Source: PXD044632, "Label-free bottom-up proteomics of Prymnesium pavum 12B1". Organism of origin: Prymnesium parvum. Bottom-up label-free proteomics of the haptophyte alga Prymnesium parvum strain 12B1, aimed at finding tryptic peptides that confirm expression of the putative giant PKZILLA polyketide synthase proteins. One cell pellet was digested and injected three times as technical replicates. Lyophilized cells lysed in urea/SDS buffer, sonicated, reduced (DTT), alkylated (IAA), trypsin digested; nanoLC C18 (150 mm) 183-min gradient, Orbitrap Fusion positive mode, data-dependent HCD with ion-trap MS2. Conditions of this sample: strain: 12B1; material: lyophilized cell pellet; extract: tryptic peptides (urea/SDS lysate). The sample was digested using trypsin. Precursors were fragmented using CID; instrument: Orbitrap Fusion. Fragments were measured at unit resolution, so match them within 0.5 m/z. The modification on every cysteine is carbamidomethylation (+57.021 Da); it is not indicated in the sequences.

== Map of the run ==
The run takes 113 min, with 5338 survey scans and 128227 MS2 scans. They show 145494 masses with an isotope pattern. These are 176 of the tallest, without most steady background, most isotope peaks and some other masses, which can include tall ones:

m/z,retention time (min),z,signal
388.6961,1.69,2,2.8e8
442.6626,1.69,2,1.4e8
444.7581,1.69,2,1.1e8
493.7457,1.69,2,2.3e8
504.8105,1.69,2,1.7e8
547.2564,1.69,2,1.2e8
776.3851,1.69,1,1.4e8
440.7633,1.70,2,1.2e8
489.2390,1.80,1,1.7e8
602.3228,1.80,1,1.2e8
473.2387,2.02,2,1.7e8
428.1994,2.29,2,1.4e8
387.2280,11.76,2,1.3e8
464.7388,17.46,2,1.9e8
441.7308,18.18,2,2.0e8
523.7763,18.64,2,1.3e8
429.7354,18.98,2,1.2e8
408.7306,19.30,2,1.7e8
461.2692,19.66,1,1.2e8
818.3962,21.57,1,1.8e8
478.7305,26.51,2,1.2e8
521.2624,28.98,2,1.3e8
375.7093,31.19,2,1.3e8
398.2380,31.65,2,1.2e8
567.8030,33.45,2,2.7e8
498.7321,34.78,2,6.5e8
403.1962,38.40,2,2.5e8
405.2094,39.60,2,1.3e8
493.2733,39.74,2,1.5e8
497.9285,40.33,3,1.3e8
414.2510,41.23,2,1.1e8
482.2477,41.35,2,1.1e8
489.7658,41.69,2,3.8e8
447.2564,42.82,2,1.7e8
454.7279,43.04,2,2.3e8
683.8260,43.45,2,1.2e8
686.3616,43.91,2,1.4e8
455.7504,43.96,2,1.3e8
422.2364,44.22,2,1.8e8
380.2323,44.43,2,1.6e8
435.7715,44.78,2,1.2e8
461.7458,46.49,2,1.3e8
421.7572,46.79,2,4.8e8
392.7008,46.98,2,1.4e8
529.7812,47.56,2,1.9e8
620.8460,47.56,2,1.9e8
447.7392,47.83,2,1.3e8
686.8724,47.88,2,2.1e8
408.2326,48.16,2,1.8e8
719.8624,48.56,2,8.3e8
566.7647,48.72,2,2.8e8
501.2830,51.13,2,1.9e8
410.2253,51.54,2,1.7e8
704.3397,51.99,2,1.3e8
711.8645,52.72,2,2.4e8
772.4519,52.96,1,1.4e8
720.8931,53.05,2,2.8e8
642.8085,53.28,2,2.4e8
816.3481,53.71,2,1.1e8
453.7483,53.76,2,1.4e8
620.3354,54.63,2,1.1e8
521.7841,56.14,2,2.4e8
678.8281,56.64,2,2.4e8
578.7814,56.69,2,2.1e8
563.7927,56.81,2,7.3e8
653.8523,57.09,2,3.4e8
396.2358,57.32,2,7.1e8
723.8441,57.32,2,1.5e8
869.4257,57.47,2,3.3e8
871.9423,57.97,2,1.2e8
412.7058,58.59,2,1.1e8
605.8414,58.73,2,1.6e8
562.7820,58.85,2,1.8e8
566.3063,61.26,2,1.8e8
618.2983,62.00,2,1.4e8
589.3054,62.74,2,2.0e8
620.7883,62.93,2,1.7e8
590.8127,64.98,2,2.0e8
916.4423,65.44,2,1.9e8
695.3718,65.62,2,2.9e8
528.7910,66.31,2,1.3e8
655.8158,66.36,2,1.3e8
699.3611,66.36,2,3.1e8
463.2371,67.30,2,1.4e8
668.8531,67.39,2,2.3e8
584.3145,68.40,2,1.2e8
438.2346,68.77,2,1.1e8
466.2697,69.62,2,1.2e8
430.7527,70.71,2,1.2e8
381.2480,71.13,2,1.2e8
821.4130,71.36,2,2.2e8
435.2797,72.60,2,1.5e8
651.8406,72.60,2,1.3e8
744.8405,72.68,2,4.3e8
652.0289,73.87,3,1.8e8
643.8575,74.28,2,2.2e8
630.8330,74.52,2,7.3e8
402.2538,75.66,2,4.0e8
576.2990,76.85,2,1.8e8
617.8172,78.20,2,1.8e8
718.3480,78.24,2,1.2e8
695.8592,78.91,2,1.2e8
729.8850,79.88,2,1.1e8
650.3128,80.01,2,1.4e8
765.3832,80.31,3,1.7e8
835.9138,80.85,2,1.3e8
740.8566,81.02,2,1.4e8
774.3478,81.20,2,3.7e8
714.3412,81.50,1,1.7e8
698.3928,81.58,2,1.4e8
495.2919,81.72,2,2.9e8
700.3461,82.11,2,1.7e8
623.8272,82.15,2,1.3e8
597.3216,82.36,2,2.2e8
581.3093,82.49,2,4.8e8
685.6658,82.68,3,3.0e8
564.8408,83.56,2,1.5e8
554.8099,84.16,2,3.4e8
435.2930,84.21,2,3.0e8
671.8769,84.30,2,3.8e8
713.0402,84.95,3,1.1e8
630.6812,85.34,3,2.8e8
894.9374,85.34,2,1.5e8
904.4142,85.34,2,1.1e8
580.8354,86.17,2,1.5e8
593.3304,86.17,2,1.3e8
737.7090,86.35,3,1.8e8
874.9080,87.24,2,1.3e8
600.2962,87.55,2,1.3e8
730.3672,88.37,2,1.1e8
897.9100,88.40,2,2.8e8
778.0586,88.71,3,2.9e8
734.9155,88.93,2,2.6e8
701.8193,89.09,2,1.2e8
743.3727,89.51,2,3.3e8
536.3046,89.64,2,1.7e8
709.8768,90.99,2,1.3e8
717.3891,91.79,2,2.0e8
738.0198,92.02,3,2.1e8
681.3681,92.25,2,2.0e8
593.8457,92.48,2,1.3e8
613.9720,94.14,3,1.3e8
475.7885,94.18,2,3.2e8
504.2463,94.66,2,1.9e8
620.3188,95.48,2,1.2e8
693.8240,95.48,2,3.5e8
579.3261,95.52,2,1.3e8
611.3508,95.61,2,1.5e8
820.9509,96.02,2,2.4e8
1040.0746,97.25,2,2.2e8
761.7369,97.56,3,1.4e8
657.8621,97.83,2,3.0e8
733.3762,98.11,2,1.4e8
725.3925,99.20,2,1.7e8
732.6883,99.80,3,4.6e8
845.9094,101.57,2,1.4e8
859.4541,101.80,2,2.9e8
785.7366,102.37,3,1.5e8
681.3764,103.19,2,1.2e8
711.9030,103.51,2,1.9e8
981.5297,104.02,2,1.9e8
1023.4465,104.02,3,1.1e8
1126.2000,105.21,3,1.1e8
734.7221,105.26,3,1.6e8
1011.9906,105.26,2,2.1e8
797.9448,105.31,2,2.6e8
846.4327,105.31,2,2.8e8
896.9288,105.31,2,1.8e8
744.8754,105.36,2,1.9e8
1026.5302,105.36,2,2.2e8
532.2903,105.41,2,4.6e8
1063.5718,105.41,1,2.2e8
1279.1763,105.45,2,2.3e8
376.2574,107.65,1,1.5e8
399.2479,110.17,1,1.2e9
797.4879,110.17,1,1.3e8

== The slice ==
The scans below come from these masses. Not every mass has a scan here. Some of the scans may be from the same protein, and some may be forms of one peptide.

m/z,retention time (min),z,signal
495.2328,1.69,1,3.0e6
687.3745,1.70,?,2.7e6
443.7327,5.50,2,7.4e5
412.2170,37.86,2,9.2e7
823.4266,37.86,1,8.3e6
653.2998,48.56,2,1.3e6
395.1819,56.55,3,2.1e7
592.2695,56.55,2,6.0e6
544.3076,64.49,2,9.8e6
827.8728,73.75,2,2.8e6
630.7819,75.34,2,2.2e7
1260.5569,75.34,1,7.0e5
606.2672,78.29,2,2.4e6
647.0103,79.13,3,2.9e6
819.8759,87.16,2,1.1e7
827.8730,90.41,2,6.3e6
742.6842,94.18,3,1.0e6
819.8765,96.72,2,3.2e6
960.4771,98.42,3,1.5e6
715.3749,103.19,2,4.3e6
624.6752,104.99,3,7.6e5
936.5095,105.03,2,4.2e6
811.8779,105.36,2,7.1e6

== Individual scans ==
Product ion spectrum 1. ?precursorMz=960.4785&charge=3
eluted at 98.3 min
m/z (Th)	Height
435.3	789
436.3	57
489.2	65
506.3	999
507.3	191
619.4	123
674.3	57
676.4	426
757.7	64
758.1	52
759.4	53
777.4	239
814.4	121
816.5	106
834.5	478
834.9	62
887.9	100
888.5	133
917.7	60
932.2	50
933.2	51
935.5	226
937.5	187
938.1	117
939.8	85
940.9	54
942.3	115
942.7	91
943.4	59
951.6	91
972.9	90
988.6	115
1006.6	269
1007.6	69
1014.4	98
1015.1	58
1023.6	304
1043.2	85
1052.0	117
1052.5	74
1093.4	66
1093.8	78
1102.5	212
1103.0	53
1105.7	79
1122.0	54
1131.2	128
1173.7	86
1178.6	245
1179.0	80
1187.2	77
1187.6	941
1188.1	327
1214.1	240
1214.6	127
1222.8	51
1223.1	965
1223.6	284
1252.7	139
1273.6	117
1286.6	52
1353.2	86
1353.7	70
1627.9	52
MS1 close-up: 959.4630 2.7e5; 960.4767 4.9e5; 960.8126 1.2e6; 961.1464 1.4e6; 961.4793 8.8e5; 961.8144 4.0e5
Ions assigned: [(435.3, "y3 +PYR"), (506.3, "y4 +A"), (619.4, "y5 +I"), (676.4, "y6 +G"), (777.4, "y7 +T"), (834.5, "y8 +G"), (935.5, "y9 +T"), (1006.6, "y10 +A"), (1105.7, "y11 +V"), (1252.7, "y12 +M(ox)"), (1187.2, "y22 2+"), (1286.6, "b11"), (758.1, "b13 2+ +DL"), (1627.9, "b14 +I"), (814.4, "b14 2+"), (887.9, "b15 2+ +M(ox)"), (937.5, "b16 2+ +V"), (972.9, "b17 2+ +A"), (1023.6, "b18 2+ +T"), (1052.0, "b19 2+ +G"), (1102.5, "b20 2+ +T"), (1131.2, "b21 2+ +G"), (1223.1, "b23 2+ +IA"), (1353.2, "b25 2+ +PY"), (816.5, "y8-H2O"), (988.6, "y10-H2O"), (1014.4, "b18-H2O 2+"), (1043.2, "b19-H2O 2+"), (1214.1, "b23-H2O 2+"), (1187.6, "b10 or b22 2+"), (436.3, "y3 13C"), (1007.6, "y10 13C")]
Peptide: VMLM(diox)PEKDPNVDLIM(ox)VATGTGIAPYR
P(correct): 0.50
Also possible: VM(diox)LMPEKDPNVDLIM(ox)VATGTGIAPYR (0.35)
The site of the modification is ambiguous.
Source protein: ferredoxin--NADP(+) reductase (AB1Y20_018307, A0AB34JQG2)

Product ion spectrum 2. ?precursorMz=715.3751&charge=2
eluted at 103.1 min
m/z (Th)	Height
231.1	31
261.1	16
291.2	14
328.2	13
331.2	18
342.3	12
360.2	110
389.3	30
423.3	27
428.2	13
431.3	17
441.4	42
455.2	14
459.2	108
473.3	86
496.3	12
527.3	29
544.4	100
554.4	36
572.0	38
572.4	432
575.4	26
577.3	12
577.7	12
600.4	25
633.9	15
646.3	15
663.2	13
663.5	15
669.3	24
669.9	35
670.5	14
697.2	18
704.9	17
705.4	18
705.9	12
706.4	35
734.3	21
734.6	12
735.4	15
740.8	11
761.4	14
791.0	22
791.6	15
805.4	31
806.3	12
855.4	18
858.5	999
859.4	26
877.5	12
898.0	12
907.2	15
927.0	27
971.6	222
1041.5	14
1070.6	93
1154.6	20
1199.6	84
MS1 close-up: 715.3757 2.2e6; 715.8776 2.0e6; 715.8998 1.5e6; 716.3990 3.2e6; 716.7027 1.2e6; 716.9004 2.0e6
Ions assigned: [(389.3, "y3 +ITR"), (575.4, "y4 +W"), (858.5, "y7 +PDA"), (971.6, "y8 +L"), (1070.6, "y9 +V"), (1199.6, "y10 +E"), (600.4, "y10 2+"), (231.1, "b2 +VM"), (360.2, "b3 +E"), (459.2, "b4 +V"), (572.4, "b5 +L"), (669.3, "b6 +P"), (1154.6, "b10"), (554.4, "b5-H2O"), (544.4, "a5"), (706.4, "precursor-H2O 2+"), (859.4, "y7 13C")]
Peptide: VMEVLPDAWITR
P(correct): 0.99
Also possible: none
Source protein: NAD-dependent epimerase/dehydratase domain-containing protein (AB1Y20_009383, A0AB34K4B8)

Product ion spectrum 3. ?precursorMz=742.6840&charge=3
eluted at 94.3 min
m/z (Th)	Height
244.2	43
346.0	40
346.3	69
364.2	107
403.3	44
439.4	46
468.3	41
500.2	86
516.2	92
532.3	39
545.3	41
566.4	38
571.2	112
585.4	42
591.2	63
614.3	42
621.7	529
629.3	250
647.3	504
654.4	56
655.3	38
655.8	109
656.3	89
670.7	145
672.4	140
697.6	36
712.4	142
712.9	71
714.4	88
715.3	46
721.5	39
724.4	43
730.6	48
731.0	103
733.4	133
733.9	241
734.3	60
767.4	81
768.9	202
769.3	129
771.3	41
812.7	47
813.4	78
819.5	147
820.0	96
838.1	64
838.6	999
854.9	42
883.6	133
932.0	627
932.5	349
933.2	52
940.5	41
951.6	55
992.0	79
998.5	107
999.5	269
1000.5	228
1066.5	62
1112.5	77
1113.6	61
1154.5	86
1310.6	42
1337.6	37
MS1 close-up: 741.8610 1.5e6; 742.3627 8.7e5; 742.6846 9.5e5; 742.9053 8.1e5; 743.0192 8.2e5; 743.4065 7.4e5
Ions assigned: [(591.2, "y5"), (1154.5, "y10"), (1310.6, "y11 +R"), (655.8, "y11 2+"), (712.4, "y12 2+ +I"), (768.9, "y13 2+ +I"), (819.5, "y14 2+ +T"), (854.9, "y15 2+ +A"), (883.6, "y16 2+ +G"), (932.0, "y17 2+ +P"), (621.7, "y17 3+"), (364.2, "b3 +ESF"), (585.4, "b11 2+"), (629.3, "b12 2+ +S"), (516.2, "y4-H2O"), (500.2, "b5-H2O"), (571.2, "b6-H2O"), (672.4, "b7-H2O"), (670.7, "b13-H2O 2+ or y18 3+")]
Peptide: ESFPGATIIRPSTMFGDEDR
P(correct): 0.99
Also possible: none
Source protein: NAD-dependent epimerase/dehydratase domain-containing protein (AB1Y20_009383, A0AB34K4B8)

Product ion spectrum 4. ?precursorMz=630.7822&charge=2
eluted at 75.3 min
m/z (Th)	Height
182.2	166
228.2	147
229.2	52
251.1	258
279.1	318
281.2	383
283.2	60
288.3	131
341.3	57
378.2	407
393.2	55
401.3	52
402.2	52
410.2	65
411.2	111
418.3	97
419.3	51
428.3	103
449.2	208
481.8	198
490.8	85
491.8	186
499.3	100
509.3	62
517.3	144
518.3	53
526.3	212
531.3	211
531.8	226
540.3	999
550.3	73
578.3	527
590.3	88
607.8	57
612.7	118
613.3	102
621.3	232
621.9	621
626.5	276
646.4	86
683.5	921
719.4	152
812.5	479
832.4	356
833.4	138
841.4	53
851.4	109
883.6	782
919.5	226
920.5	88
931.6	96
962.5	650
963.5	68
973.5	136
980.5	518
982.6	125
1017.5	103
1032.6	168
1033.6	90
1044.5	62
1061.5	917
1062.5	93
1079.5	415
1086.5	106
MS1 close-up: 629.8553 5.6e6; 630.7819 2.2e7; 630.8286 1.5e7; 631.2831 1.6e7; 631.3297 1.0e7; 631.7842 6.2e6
Ions assigned: [(182.2, "y1 +Y"), (281.2, "y2 +V"), (410.2, "y3 +E"), (509.3, "y4 +V"), (646.4, "y5 +H"), (832.4, "y6 +W"), (1017.5, "y8 +GQ"), (851.4, "b7"), (980.5, "b8 +E"), (1079.5, "b9 +V"), (540.3, "b9 2+"), (393.2, "y3-NH3"), (283.2, "b3-H2O"), (411.2, "b4-H2O"), (962.5, "b8-H2O"), (1061.5, "b9-H2O"), (401.3, "a4"), (621.9, "precursor-H2O 2+")]
Peptide: ENGQWHVEVY
P(correct): 0.99
Also possible: none
Source protein: ferredoxin--NADP(+) reductase (AB1Y20_018307, A0AB34JQG2)

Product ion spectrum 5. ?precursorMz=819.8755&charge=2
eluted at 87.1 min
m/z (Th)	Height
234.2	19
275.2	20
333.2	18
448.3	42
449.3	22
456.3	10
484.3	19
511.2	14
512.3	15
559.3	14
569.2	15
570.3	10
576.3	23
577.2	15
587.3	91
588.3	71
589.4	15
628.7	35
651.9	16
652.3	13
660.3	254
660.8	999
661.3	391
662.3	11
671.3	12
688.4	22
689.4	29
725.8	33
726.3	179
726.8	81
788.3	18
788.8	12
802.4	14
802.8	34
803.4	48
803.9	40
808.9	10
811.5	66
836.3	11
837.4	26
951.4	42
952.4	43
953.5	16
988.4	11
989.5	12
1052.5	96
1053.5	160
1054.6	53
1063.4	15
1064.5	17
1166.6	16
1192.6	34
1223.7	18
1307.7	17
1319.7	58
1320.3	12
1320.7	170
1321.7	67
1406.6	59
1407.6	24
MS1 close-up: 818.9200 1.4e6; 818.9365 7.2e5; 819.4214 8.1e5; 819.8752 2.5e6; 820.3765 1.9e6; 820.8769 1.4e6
Ions assigned: [(333.2, "y3 +VSK"), (448.3, "y4 +D"), (576.3, "y5 +Q"), (689.4, "y6 +L"), (951.4, "y8 +DM(ox)"), (1052.5, "y9 +T"), (1319.7, "y12 +PGI"), (660.8, "y12 2+"), (726.3, "y13 2+ +M"), (587.3, "b6"), (688.4, "b7 +T"), (803.4, "b8 +D"), (1063.4, "b10 +M(ox)L")]
Peptide: GMMPGITDM(ox)LQDVSK
P(correct): 0.99
Also possible: none
Source protein: ferredoxin--NADP(+) reductase (AB1Y20_018307, A0AB34JQG2)

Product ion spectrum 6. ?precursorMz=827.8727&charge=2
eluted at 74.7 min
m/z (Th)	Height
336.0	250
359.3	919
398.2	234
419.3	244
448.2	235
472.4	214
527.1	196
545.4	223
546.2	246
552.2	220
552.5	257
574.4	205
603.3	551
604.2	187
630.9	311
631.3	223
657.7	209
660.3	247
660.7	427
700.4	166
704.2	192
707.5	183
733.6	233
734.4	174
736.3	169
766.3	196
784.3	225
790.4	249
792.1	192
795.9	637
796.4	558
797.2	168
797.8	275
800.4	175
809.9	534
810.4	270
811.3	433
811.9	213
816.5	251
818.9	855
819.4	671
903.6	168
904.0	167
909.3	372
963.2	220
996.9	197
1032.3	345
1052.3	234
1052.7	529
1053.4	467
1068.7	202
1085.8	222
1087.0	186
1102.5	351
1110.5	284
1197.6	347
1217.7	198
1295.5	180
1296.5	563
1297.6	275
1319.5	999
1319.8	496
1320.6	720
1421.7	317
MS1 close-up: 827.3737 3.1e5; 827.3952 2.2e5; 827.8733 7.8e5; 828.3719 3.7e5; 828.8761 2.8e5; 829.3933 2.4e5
Relative to scan 5, the neutral mass is about 15.99 Da heavier. The peaks in common include scan 5's y4, y9, y12 and y12 2+. Moved by the same mass: scan 5's b6 to 603.3, b7 to 704.2.
Ions assigned: [(448.2, "y4"), (1052.7, "y9"), (527.1, "y9 2+"), (1319.5, "y12 +PGI"), (660.7, "y12 2+"), (336.0, "b3 +GMM(ox)"), (603.3, "b6 +PGI"), (704.2, "b7 +T"), (1421.7, "b13"), (472.4, "b5-H2O"), (818.9, "precursor-H2O 2+"), (604.2, "b6 13C")]
Peptide: GMM(ox)PGITDM(ox)LQDVSK
P(correct): 0.80
Also possible: GM(ox)MPGITDM(ox)LQDVSK (0.15)
The site of the modification is ambiguous.
Source protein: ferredoxin--NADP(+) reductase (AB1Y20_018307, A0AB34JQG2)

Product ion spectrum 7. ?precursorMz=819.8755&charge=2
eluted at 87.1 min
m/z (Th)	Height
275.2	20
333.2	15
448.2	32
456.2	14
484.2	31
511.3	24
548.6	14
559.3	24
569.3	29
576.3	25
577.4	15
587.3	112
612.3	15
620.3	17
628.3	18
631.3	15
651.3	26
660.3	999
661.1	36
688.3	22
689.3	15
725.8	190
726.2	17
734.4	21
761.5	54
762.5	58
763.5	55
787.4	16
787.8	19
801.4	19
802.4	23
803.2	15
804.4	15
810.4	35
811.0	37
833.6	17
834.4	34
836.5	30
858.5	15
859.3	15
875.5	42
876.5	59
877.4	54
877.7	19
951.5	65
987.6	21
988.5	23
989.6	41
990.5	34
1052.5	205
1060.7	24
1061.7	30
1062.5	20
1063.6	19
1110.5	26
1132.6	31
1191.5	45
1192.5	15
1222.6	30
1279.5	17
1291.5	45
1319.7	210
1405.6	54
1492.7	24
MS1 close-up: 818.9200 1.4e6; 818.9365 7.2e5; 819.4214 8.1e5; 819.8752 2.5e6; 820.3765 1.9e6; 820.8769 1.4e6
The same precursor as scan 5 and at about the same time. Shared peaks include that scan's b6, b7, y4, y5, y8, y9, y12 and y12 2+.
Ions assigned: [(448.2, "y4"), (576.3, "y5 +Q"), (836.5, "y7 +M(ox)L"), (951.5, "y8 +D"), (1052.5, "y9 +T"), (1222.6, "y11 +GI"), (1319.7, "y12 +P"), (660.3, "y12 2+"), (725.8, "y13 2+ +M"), (587.3, "b6"), (688.3, "b7 +T"), (1191.5, "b11"), (1405.6, "b13 +DV"), (1492.7, "b14 +S"), (651.3, "y12-H2O 2+"), (456.2, "b5-H2O"), (569.3, "b6-H2O"), (811.0, "precursor-H2O 2+"), (1192.5, "b11 13C")]
Peptide: GMMPGITDM(ox)LQDVSK
P(correct): 0.99
Also possible: none
Source protein: ferredoxin--NADP(+) reductase (AB1Y20_018307, A0AB34JQG2)

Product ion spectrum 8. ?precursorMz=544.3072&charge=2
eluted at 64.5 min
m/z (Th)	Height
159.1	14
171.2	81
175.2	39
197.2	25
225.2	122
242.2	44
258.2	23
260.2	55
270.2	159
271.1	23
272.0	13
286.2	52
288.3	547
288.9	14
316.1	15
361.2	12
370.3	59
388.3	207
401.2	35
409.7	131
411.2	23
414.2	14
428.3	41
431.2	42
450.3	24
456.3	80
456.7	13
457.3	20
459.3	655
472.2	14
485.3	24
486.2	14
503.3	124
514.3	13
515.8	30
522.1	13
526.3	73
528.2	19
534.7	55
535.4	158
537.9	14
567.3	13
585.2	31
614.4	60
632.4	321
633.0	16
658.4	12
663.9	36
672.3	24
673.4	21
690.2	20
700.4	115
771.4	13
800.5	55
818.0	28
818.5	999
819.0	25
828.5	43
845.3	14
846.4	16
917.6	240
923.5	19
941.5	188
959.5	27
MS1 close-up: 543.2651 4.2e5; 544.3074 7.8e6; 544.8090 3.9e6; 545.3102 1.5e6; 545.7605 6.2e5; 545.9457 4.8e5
Ions assigned: [(260.2, "y2 +LK"), (388.3, "y3 +K"), (503.3, "y4 +D"), (632.4, "y5 +E"), (818.5, "y6 +W"), (409.7, "y6 2+"), (917.6, "y7 +V"), (459.3, "y7 2+"), (515.8, "y8 2+ +L"), (171.2, "b2 +GL"), (270.2, "b3 +V"), (456.3, "b4 +W"), (585.2, "b5 +E"), (700.4, "b6 +D"), (828.5, "b7 +K"), (941.5, "b8 +L"), (370.3, "y3-H2O"), (485.3, "y4-H2O"), (614.4, "y5-H2O"), (428.3, "a4"), (672.3, "a6"), (535.4, "precursor-H2O 2+"), (159.1, "immonium W")]
Peptide: GLVWEDKLK
P(correct): 0.99
Also possible: none
Source protein: ferredoxin--NADP(+) reductase (AB1Y20_018307, A0AB34JQG2)

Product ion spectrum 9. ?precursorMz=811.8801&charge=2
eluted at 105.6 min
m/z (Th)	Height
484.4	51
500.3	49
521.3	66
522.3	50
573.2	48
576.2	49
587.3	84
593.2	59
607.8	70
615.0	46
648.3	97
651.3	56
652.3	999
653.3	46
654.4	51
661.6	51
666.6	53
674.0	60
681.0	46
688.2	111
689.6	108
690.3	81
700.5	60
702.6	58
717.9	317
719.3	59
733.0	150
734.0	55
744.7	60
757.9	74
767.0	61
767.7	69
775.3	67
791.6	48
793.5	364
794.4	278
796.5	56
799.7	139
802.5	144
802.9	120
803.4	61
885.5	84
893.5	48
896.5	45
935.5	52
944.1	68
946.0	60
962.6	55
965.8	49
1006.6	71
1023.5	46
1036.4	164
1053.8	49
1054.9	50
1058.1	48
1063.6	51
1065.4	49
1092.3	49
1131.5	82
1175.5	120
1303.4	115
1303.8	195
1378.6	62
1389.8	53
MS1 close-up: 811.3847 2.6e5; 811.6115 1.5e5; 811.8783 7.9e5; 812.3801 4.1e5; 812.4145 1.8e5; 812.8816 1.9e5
Relative to scan 5, the neutral mass is about 15.99 Da lighter. The peaks in common include that scan's b6, b7 and y5. Moved by the same mass, divided by the ion's charge: that scan's y8 to 935.5, y9 to 1036.4, y12 to 1303.8, y12 2+ to 652.3, y13 2+ to 717.9.
Ions assigned: [(576.2, "y5"), (935.5, "y8 +DML"), (1036.4, "y9 +T"), (1303.8, "y12 +PGI"), (652.3, "y12 2+"), (717.9, "y13 2+ +M"), (587.3, "b6"), (688.2, "b7 +T"), (1175.5, "b11"), (1131.5, "y10-H2O"), (802.9, "precursor-H2O 2+")]
Peptide: GMMPGITDMLQDVSK
P(correct): 0.99
Also possible: none
Source protein: ferredoxin--NADP(+) reductase (AB1Y20_018307, A0AB34JQG2)

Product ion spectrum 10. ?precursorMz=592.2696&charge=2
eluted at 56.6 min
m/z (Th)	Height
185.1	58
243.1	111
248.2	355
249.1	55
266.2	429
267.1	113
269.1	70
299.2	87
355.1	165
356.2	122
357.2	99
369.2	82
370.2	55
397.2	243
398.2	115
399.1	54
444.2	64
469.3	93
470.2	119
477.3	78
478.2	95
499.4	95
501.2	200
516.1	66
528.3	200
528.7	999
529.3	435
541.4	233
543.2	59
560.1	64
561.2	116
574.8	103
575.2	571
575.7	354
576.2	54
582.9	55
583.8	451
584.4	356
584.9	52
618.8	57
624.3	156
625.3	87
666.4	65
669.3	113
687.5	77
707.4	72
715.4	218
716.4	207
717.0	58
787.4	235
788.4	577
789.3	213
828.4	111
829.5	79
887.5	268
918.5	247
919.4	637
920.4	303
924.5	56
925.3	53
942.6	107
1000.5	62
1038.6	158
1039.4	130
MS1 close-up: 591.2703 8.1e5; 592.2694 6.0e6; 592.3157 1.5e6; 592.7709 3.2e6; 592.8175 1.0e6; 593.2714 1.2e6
Ions assigned: [(477.3, "y4"), (624.3, "y5 +F"), (787.4, "y6 +Y"), (918.5, "y7 +M"), (528.7, "y8 2+ +H"), (266.2, "b3 +GAH"), (397.2, "b4 +M"), (707.4, "b6 +YF"), (924.5, "b8 +CG"), (299.2, "y3-H2O"), (248.2, "b3-H2O"), (543.2, "b5-NH3"), (369.2, "a4")]
Peptide: GAHMYFCGLK
P(correct): 0.99
Also possible: none
Source protein: ferredoxin--NADP(+) reductase (AB1Y20_018307, A0AB34JQG2)

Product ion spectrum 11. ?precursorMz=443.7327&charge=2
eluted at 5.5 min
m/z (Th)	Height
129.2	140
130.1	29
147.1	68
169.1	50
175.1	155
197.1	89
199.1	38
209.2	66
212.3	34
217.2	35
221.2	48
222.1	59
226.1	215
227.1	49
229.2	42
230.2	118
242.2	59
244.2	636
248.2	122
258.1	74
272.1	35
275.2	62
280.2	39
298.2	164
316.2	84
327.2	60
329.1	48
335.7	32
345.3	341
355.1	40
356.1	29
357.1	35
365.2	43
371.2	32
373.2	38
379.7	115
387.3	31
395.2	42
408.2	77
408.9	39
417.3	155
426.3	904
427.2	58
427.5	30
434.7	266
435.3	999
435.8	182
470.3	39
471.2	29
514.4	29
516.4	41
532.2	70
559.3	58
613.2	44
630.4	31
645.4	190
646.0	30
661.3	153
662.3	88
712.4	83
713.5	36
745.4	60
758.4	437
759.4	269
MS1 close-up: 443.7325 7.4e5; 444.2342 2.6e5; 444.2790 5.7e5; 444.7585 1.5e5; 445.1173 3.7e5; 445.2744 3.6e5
Ions assigned: [(175.1, "y1 +R"), (417.3, "y3 +IE"), (532.2, "y4 +D"), (661.3, "y5 +E"), (758.4, "y6 +P"), (379.7, "y6 2+"), (226.1, "b2 +KP"), (355.1, "b3 +E"), (470.3, "b4 +D"), (712.4, "b6 +IE"), (514.4, "y4-H2O"), (209.2, "b2-NH3"), (327.2, "a3"), (434.7, "precursor-H2O 2+"), (713.5, "b6 13C"), (759.4, "y6 13C")]
Peptide: KPEDIER
P(correct): 0.99
Also possible: none
Source protein: NAD-dependent epimerase/dehydratase domain-containing protein (AB1Y20_009383, A0AB34K4B8)

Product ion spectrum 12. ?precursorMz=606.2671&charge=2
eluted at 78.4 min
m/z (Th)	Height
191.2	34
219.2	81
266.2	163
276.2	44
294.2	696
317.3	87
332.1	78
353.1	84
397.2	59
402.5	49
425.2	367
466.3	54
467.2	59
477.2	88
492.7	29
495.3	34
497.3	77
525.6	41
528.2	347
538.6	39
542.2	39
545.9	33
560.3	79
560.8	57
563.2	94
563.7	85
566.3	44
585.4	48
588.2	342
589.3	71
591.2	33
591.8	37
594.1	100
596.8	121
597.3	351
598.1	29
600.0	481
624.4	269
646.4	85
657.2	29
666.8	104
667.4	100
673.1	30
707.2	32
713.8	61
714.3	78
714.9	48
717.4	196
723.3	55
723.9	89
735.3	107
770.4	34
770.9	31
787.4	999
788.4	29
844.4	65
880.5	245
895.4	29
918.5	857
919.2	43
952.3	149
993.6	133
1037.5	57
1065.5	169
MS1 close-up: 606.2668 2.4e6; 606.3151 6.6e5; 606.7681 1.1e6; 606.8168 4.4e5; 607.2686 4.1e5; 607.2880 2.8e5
Relative to scan 10, the neutral mass is about 28.00 Da heavier. Recurring here: scan 10's y4, y5, y6 and y7. Moved by the same mass: that scan's b3 to 294.2, b4 to 425.2, b6 to 735.3, b8 to 952.3.
Ions assigned: [(317.3, "y3 +GLK"), (477.2, "y4 +C"), (624.4, "y5 +F"), (787.4, "y6 +Y"), (918.5, "y7 +M"), (528.2, "y8 2+ +H"), (563.7, "y9 2+ +A"), (294.2, "b3 +(fo)-GAH"), (425.2, "b4 +M"), (588.2, "b5 +Y"), (735.3, "b6 +F"), (895.4, "b7 +C"), (952.3, "b8 +G"), (1065.5, "b9 +L"), (770.4, "y6-NH3"), (276.2, "b3-H2O"), (717.4, "b6-H2O"), (266.2, "a3"), (397.2, "a4"), (560.3, "a5"), (597.3, "precursor-H2O 2+"), (589.3, "b5 13C"), (788.4, "y6 13C")]
Peptide: (fo)-GAHMYFCGLK
P(correct): 0.85
Also possible: none
Source protein: ferredoxin--NADP(+) reductase (AB1Y20_018307, A0AB34JQG2)

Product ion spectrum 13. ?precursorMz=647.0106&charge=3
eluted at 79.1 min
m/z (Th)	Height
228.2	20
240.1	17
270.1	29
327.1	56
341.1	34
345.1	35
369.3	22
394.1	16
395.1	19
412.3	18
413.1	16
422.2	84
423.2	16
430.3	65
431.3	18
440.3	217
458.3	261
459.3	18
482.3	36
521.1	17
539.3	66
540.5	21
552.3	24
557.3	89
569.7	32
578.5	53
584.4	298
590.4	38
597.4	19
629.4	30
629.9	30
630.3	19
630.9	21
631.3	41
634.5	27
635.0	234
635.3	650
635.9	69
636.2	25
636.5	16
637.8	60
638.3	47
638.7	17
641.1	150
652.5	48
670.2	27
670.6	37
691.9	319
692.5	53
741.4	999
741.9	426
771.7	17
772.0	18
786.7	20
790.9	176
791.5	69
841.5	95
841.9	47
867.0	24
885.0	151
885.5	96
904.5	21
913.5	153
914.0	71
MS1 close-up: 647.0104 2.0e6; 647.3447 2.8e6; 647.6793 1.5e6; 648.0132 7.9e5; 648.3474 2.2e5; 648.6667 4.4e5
Ions assigned: [(552.3, "y4"), (635.3, "y10 2+"), (691.9, "y11 2+ +L"), (741.4, "y12 2+ +V"), (790.9, "y13 2+ +V"), (841.5, "y14 2+ +T"), (885.0, "y15 2+ +S"), (913.5, "y16 2+ +G"), (458.3, "b5"), (557.3, "b6 +V"), (629.9, "b12 2+"), (422.2, "y3-NH3"), (584.4, "y15-H2O 3+"), (440.3, "b5-H2O"), (539.3, "b6-H2O"), (641.1, "precursor-H2O 3+"), (423.2, "y3-NH3 13C"), (459.3, "b5 13C"), (540.5, "b6-H2O 13C")]
Peptide: IGSTVVLPYRGDEIYTR
P(correct): 0.99
Also possible: none
Source protein: NAD-dependent epimerase/dehydratase domain-containing protein (AB1Y20_009383, A0AB34K4B8)

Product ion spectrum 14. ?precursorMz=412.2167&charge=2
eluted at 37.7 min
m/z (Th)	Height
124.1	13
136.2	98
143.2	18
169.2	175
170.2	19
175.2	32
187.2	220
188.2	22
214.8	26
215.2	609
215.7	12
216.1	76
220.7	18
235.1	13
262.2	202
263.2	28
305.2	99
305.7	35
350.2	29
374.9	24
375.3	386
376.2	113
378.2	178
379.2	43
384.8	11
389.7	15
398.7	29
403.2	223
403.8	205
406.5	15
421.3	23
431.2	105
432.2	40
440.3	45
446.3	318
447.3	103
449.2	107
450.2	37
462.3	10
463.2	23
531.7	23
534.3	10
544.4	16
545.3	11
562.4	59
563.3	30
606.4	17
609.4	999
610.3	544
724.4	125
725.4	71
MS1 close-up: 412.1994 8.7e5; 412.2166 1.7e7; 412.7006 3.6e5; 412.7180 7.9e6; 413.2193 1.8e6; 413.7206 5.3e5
Ions assigned: [(175.2, "y1 +R"), (262.2, "y2 +S"), (375.3, "y3 +L"), (446.3, "y4 +A"), (609.4, "y5 +Y"), (305.2, "y5 2+"), (724.4, "y6 +D"), (215.2, "b2 +VD"), (378.2, "b3 +Y"), (449.2, "b4 +A"), (562.4, "b5 +L"), (431.2, "b4-H2O"), (187.2, "a2"), (350.2, "a3"), (421.3, "a4"), (403.2, "precursor-H2O 2+"), (136.2, "immonium Y"), (376.2, "y3 13C"), (379.2, "b3 13C"), (432.2, "b4-H2O 13C"), (447.3, "y4 13C"), (450.2, "b4 13C"), (725.4, "y6 13C")]
Peptide: VDYALSR
P(correct): 0.99
Also possible: none
Source protein: ferredoxin--NADP(+) reductase (AB1Y20_018307, A0AB34JQG2)

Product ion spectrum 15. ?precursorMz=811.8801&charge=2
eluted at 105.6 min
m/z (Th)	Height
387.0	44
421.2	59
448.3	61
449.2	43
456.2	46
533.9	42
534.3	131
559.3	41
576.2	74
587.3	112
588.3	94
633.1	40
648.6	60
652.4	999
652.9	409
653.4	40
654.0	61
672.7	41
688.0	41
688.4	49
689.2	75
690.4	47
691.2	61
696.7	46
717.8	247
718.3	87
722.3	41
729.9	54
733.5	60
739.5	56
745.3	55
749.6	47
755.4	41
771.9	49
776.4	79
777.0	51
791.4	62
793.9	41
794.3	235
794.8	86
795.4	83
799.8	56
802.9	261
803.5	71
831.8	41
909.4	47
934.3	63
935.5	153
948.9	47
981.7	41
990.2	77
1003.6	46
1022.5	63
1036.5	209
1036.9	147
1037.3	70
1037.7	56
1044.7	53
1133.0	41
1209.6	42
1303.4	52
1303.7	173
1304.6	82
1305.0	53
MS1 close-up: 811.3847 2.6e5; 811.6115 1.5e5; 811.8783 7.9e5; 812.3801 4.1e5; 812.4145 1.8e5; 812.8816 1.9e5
Same precursor as scan 9 and at about the same time. Shared peaks include that scan's b6, b7, y5, y8, y9, y12, y12 2+ and y13 2+.
Ions assigned: [(448.3, "y4"), (576.2, "y5 +Q"), (935.5, "y8 +DML"), (1036.5, "y9 +T"), (1303.7, "y12 +PGI"), (652.4, "y12 2+"), (717.8, "y13 2+ +M"), (587.3, "b6"), (688.4, "b7 +T"), (934.3, "b9 +DM"), (456.2, "b5-H2O"), (802.9, "precursor-H2O 2+"), (1304.6, "y12 13C")]
Peptide: GMMPGITDMLQDVSK
P(correct): 0.99
Also possible: none
Source protein: ferredoxin--NADP(+) reductase (AB1Y20_018307, A0AB34JQG2)

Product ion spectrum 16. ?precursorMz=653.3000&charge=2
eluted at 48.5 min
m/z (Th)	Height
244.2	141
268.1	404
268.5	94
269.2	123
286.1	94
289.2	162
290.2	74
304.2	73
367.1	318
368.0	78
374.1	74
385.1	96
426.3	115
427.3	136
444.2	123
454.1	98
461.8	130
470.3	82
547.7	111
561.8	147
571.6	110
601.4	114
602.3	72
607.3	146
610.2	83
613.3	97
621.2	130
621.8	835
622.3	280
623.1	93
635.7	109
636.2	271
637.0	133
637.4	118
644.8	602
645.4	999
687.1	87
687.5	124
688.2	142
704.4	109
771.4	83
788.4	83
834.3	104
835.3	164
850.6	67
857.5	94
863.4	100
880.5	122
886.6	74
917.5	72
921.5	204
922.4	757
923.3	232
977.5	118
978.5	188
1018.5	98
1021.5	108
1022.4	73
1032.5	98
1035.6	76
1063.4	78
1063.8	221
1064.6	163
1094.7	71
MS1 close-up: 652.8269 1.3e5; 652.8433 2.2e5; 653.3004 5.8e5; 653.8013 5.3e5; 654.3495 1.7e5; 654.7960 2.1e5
Ions assigned: [(289.2, "y3 +GGR"), (426.3, "y4 +H"), (687.5, "y6 +NM(ox)"), (834.3, "y7 +F"), (921.5, "y8 +S"), (286.1, "b3 +(ac)-AAT"), (385.1, "b4 +V"), (880.5, "b8"), (268.1, "b3-H2O"), (367.1, "b4-H2O"), (454.1, "b5-H2O"), (601.4, "b6-H2O"), (863.4, "b8-NH3"), (444.2, "a5"), (368.0, "b4-H2O 13C")]
Peptide: (ac)-AATVSFNM(ox)HGGR
P(correct): 0.99
Also possible: none
Source protein: NAD-dependent epimerase/dehydratase domain-containing protein (AB1Y20_009383, A0AB34K4B8)

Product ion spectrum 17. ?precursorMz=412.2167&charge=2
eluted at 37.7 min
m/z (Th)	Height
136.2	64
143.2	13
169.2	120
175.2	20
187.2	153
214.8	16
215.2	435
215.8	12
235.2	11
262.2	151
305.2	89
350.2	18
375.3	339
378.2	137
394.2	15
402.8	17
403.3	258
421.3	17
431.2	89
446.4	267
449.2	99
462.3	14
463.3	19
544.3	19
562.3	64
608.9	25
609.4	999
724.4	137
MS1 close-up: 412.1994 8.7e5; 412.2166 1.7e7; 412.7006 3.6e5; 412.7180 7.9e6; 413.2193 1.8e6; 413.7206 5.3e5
The same precursor as scan 14 and at about the same time. Shared peaks include scan 14's b5, y1, y2, y3, y4, y5, y5 2+ and y6.
Ions assigned: [(175.2, "y1 +R"), (262.2, "y2 +S"), (375.3, "y3 +L"), (446.4, "y4 +A"), (609.4, "y5 +Y"), (305.2, "y5 2+"), (724.4, "y6 +D"), (215.2, "b2 +VD"), (378.2, "b3 +Y"), (449.2, "b4 +A"), (562.3, "b5 +L"), (431.2, "b4-H2O"), (544.3, "b5-H2O"), (187.2, "a2"), (350.2, "a3"), (403.3, "precursor-H2O 2+"), (136.2, "immonium Y")]
Peptide: VDYALSR
P(correct): 0.99
Also possible: none
Source protein: ferredoxin--NADP(+) reductase (AB1Y20_018307, A0AB34JQG2)

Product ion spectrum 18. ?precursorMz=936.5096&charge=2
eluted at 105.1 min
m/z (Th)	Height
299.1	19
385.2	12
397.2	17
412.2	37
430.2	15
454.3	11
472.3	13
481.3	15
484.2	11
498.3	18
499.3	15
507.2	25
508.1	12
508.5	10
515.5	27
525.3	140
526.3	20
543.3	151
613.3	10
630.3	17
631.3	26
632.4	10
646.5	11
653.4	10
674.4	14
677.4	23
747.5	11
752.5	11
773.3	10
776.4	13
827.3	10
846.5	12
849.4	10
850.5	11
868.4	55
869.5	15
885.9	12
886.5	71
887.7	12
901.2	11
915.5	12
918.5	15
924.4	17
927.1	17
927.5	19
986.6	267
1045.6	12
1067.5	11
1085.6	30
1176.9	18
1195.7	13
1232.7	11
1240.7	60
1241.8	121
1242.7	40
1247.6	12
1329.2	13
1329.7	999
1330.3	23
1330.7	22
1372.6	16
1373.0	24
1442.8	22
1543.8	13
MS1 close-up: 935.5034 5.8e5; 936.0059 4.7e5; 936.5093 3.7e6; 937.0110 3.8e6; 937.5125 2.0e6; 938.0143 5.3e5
Ions assigned: [(677.4, "y6"), (986.6, "y9 +PLV"), (1085.6, "y10 +V"), (1329.7, "y12 +PF"), (1442.8, "y13 +L"), (543.3, "b5"), (886.5, "b8 +PFV"), (412.2, "b4-H2O"), (525.3, "b5-H2O"), (868.4, "b8-H2O"), (515.5, "a5")]
Peptide: LSQTLPFVPLVNADTTR
P(correct): 0.99
Also possible: none
Source protein: NAD-dependent epimerase/dehydratase domain-containing protein (AB1Y20_009383, A0AB34K4B8)

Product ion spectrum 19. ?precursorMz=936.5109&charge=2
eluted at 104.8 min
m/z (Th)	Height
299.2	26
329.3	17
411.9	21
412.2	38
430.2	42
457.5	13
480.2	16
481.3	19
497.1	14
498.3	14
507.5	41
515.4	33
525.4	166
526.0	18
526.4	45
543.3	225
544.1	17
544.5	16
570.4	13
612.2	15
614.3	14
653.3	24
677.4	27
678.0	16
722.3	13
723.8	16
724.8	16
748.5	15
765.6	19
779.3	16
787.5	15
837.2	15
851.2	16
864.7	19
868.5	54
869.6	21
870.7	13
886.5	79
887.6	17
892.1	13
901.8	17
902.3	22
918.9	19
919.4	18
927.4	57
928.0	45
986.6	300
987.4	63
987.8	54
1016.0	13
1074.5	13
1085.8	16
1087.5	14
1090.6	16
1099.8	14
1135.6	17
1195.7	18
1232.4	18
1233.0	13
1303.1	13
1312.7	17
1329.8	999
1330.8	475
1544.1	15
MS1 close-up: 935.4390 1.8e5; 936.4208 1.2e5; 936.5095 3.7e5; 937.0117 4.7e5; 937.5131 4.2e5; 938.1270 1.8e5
Same precursor as scan 18 and at about the same time. The peaks in common include that scan's b5, b8, y6, y9 and y12.
Ions assigned: [(677.4, "y6"), (986.6, "y9 +PLV"), (1329.8, "y12 +PFV"), (430.2, "b4"), (543.3, "b5 +L"), (886.5, "b8 +PFV"), (412.2, "b4-H2O"), (525.4, "b5-H2O"), (868.5, "b8-H2O"), (515.4, "a5"), (927.4, "precursor-H2O 2+"), (544.1, "b5 13C"), (887.6, "b8 13C"), (987.4, "y9 13C"), (1330.8, "y12 13C")]
Peptide: LSQTLPFVPLVNADTTR
P(correct): 0.90
Also possible: none
Source protein: NAD-dependent epimerase/dehydratase domain-containing protein (AB1Y20_009383, A0AB34K4B8)

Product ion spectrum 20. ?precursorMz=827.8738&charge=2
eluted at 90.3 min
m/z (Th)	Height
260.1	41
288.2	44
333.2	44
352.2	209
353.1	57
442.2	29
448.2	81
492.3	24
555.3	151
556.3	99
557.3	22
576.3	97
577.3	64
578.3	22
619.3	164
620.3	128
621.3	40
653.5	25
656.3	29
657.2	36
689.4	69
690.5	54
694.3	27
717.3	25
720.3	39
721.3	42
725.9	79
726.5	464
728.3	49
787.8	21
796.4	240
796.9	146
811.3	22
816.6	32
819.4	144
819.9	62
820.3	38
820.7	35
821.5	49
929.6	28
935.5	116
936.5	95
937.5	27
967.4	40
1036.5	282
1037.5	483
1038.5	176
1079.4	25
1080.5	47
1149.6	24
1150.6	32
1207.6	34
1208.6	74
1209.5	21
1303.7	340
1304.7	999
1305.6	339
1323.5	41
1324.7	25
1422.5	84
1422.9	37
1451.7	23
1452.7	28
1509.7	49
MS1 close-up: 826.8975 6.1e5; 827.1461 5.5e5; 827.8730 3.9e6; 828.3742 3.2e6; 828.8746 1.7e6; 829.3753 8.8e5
Compared with scan 5, the neutral mass is about 16.00 Da heavier. The peaks in common include that scan's y3, y4, y5, y6 and y13 2+. Moved by the same mass: that scan's b10 to 1079.4.
Ions assigned: [(333.2, "y3 +VSK"), (448.2, "y4 +D"), (576.3, "y5 +Q"), (689.4, "y6 +L"), (935.5, "y8 +DM"), (1036.5, "y9 +T"), (1149.6, "y10 +I"), (1303.7, "y12 +PG"), (725.9, "y13 2+ +M(ox)"), (352.2, "b3 +GM(ox)M(ox)"), (619.3, "b6 +PGI"), (720.3, "b7 +T"), (1079.4, "b10 +DML"), (1207.6, "b11 +Q"), (1304.7, "b12-H2O"), (353.1, "b3 13C"), (1305.6, "b12-H2O 13C")]
Peptide: GM(ox)M(ox)PGITDMLQDVSK
P(correct): 0.99
Also possible: none
Source protein: ferredoxin--NADP(+) reductase (AB1Y20_018307, A0AB34JQG2)

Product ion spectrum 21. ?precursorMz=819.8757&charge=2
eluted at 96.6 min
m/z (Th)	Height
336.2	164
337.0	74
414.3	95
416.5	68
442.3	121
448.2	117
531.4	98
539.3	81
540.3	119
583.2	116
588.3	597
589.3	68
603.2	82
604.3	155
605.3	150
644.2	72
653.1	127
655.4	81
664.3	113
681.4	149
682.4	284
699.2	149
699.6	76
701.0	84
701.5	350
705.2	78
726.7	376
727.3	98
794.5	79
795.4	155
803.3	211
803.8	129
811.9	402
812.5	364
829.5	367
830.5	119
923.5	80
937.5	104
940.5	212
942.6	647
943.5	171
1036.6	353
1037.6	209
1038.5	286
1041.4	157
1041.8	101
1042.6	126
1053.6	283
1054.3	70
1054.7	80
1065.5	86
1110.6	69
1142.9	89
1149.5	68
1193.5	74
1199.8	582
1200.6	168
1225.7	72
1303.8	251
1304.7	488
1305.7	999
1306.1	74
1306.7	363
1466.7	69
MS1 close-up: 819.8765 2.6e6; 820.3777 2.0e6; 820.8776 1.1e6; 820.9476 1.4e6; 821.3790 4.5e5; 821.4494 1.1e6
Relative to scan 20, this peptide measures about 16.00 Da lighter. The peaks in common include scan 20's y4, y9, y10 and y12. Shifted by that mass: that scan's b3 to 336.2, b6 to 603.2.
Ions assigned: [(448.2, "y4"), (1036.6, "y9"), (1149.5, "y10 +I"), (1303.8, "y12 +PG"), (336.2, "b3 +GMM(ox)"), (603.2, "b6 +PGI"), (1037.6, "y9 13C")]
Peptide: GMM(ox)PGITDMLQDVSK
P(correct): 0.50
Also possible: GM(ox)MPGITDMLQDVSK (0.40)
The site of the modification is ambiguous.
Source protein: ferredoxin--NADP(+) reductase (AB1Y20_018307, A0AB34JQG2)

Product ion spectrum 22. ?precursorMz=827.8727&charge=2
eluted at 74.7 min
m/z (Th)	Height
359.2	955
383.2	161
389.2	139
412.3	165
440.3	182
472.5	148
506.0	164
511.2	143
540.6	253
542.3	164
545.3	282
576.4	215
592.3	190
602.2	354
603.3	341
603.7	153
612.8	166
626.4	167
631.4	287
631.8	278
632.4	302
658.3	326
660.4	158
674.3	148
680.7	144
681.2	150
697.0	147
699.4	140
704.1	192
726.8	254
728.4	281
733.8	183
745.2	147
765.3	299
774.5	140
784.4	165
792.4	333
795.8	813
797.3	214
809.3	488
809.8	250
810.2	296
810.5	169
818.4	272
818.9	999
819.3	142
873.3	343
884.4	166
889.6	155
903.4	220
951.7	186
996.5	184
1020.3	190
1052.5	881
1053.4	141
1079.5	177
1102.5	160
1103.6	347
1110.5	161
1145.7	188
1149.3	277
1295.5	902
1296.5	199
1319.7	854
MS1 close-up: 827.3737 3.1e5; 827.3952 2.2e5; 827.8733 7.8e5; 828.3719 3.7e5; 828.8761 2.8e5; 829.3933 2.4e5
Relative to scan 5, the neutral mass is about 15.99 Da heavier. Shared peaks include scan 5's y5, y9, y12 and y12 2+. Shifted by that mass: scan 5's b10 to 1079.5.
Ions assigned: [(576.4, "y5"), (1052.5, "y9"), (1319.7, "y12 +PGI"), (660.4, "y12 2+"), (733.8, "y13 2+ +M(ox)"), (1079.5, "b10"), (818.9, "precursor-H2O 2+"), (1053.4, "y9 13C")]
Peptide: GMM(ox)PGITDM(ox)LQDVSK
P(correct): 0.80
Also possible: GM(ox)MPGITDM(ox)LQDVSK (0.10)
The site of the modification is ambiguous.
Source protein: ferredoxin--NADP(+) reductase (AB1Y20_018307, A0AB34JQG2)

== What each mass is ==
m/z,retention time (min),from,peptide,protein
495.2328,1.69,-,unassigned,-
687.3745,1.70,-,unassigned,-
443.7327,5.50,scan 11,KPEDIER,NAD-dependent epimerase/dehydratase domain-containing protein (A0AB34K4B8)
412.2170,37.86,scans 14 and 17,VDYALSR,ferredoxin--NADP(+) reductase (A0AB34JQG2)
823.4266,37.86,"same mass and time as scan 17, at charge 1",VDYALSR,ferredoxin--NADP(+) reductase (A0AB34JQG2)
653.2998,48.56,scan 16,(ac)-AATVSFNM(ox)HGGR,NAD-dependent epimerase/dehydratase domain-containing protein (A0AB34K4B8)
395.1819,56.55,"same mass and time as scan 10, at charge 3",GAHMYFCGLK,ferredoxin--NADP(+) reductase (A0AB34JQG2)
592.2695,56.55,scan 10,GAHMYFCGLK,ferredoxin--NADP(+) reductase (A0AB34JQG2)
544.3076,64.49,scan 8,GLVWEDKLK,ferredoxin--NADP(+) reductase (A0AB34JQG2)
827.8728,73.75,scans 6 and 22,GMM(ox)PGITDM(ox)LQDVSK (site uncertain),ferredoxin--NADP(+) reductase (A0AB34JQG2)
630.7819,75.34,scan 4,ENGQWHVEVY,ferredoxin--NADP(+) reductase (A0AB34JQG2)
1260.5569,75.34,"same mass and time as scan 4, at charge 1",ENGQWHVEVY,ferredoxin--NADP(+) reductase (A0AB34JQG2)
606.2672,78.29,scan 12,(fo)-GAHMYFCGLK,ferredoxin--NADP(+) reductase (A0AB34JQG2)
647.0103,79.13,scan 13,IGSTVVLPYRGDEIYTR,NAD-dependent epimerase/dehydratase domain-containing protein (A0AB34K4B8)
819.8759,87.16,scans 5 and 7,GMMPGITDM(ox)LQDVSK,ferredoxin--NADP(+) reductase (A0AB34JQG2)
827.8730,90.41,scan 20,GM(ox)M(ox)PGITDMLQDVSK,ferredoxin--NADP(+) reductase (A0AB34JQG2)
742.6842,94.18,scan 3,ESFPGATIIRPSTMFGDEDR,NAD-dependent epimerase/dehydratase domain-containing protein (A0AB34K4B8)
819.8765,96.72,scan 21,GMM(ox)PGITDMLQDVSK (site uncertain),ferredoxin--NADP(+) reductase (A0AB34JQG2)
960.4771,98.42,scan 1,VMLM(diox)PEKDPNVDLIM(ox)VATGTGIAPYR (site uncertain),ferredoxin--NADP(+) reductase (A0AB34JQG2)
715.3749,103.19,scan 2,VMEVLPDAWITR,NAD-dependent epimerase/dehydratase domain-containing protein (A0AB34K4B8)
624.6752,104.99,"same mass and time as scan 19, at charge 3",LSQTLPFVPLVNADTTR,NAD-dependent epimerase/dehydratase domain-containing protein (A0AB34K4B8)
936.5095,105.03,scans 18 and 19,LSQTLPFVPLVNADTTR,NAD-dependent epimerase/dehydratase domain-containing protein (A0AB34K4B8)
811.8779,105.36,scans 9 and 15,GMMPGITDMLQDVSK,ferredoxin--NADP(+) reductase (A0AB34JQG2)

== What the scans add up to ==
- Scans 1, 4, 5, 6, 7, 8, 9, 10, 12, 14, 15, 17, 20, 21 and 22: 6 peptides of ferredoxin--NADP(+) reductase (AB1Y20_018307, A0AB34JQG2). These scans cover residues 199-224, 276-282, 312-336, 339-347 and 351-360 of its 360 residues.
- Scans 2, 3, 11, 13, 16, 18 and 19: 6 peptides of NAD-dependent epimerase/dehydratase domain-containing protein (AB1Y20_009383, A0AB34K4B8). These scans cover residues 2-13, 41-57, 77-83, 158-177, 185-201 and 269-280 of its 337 residues.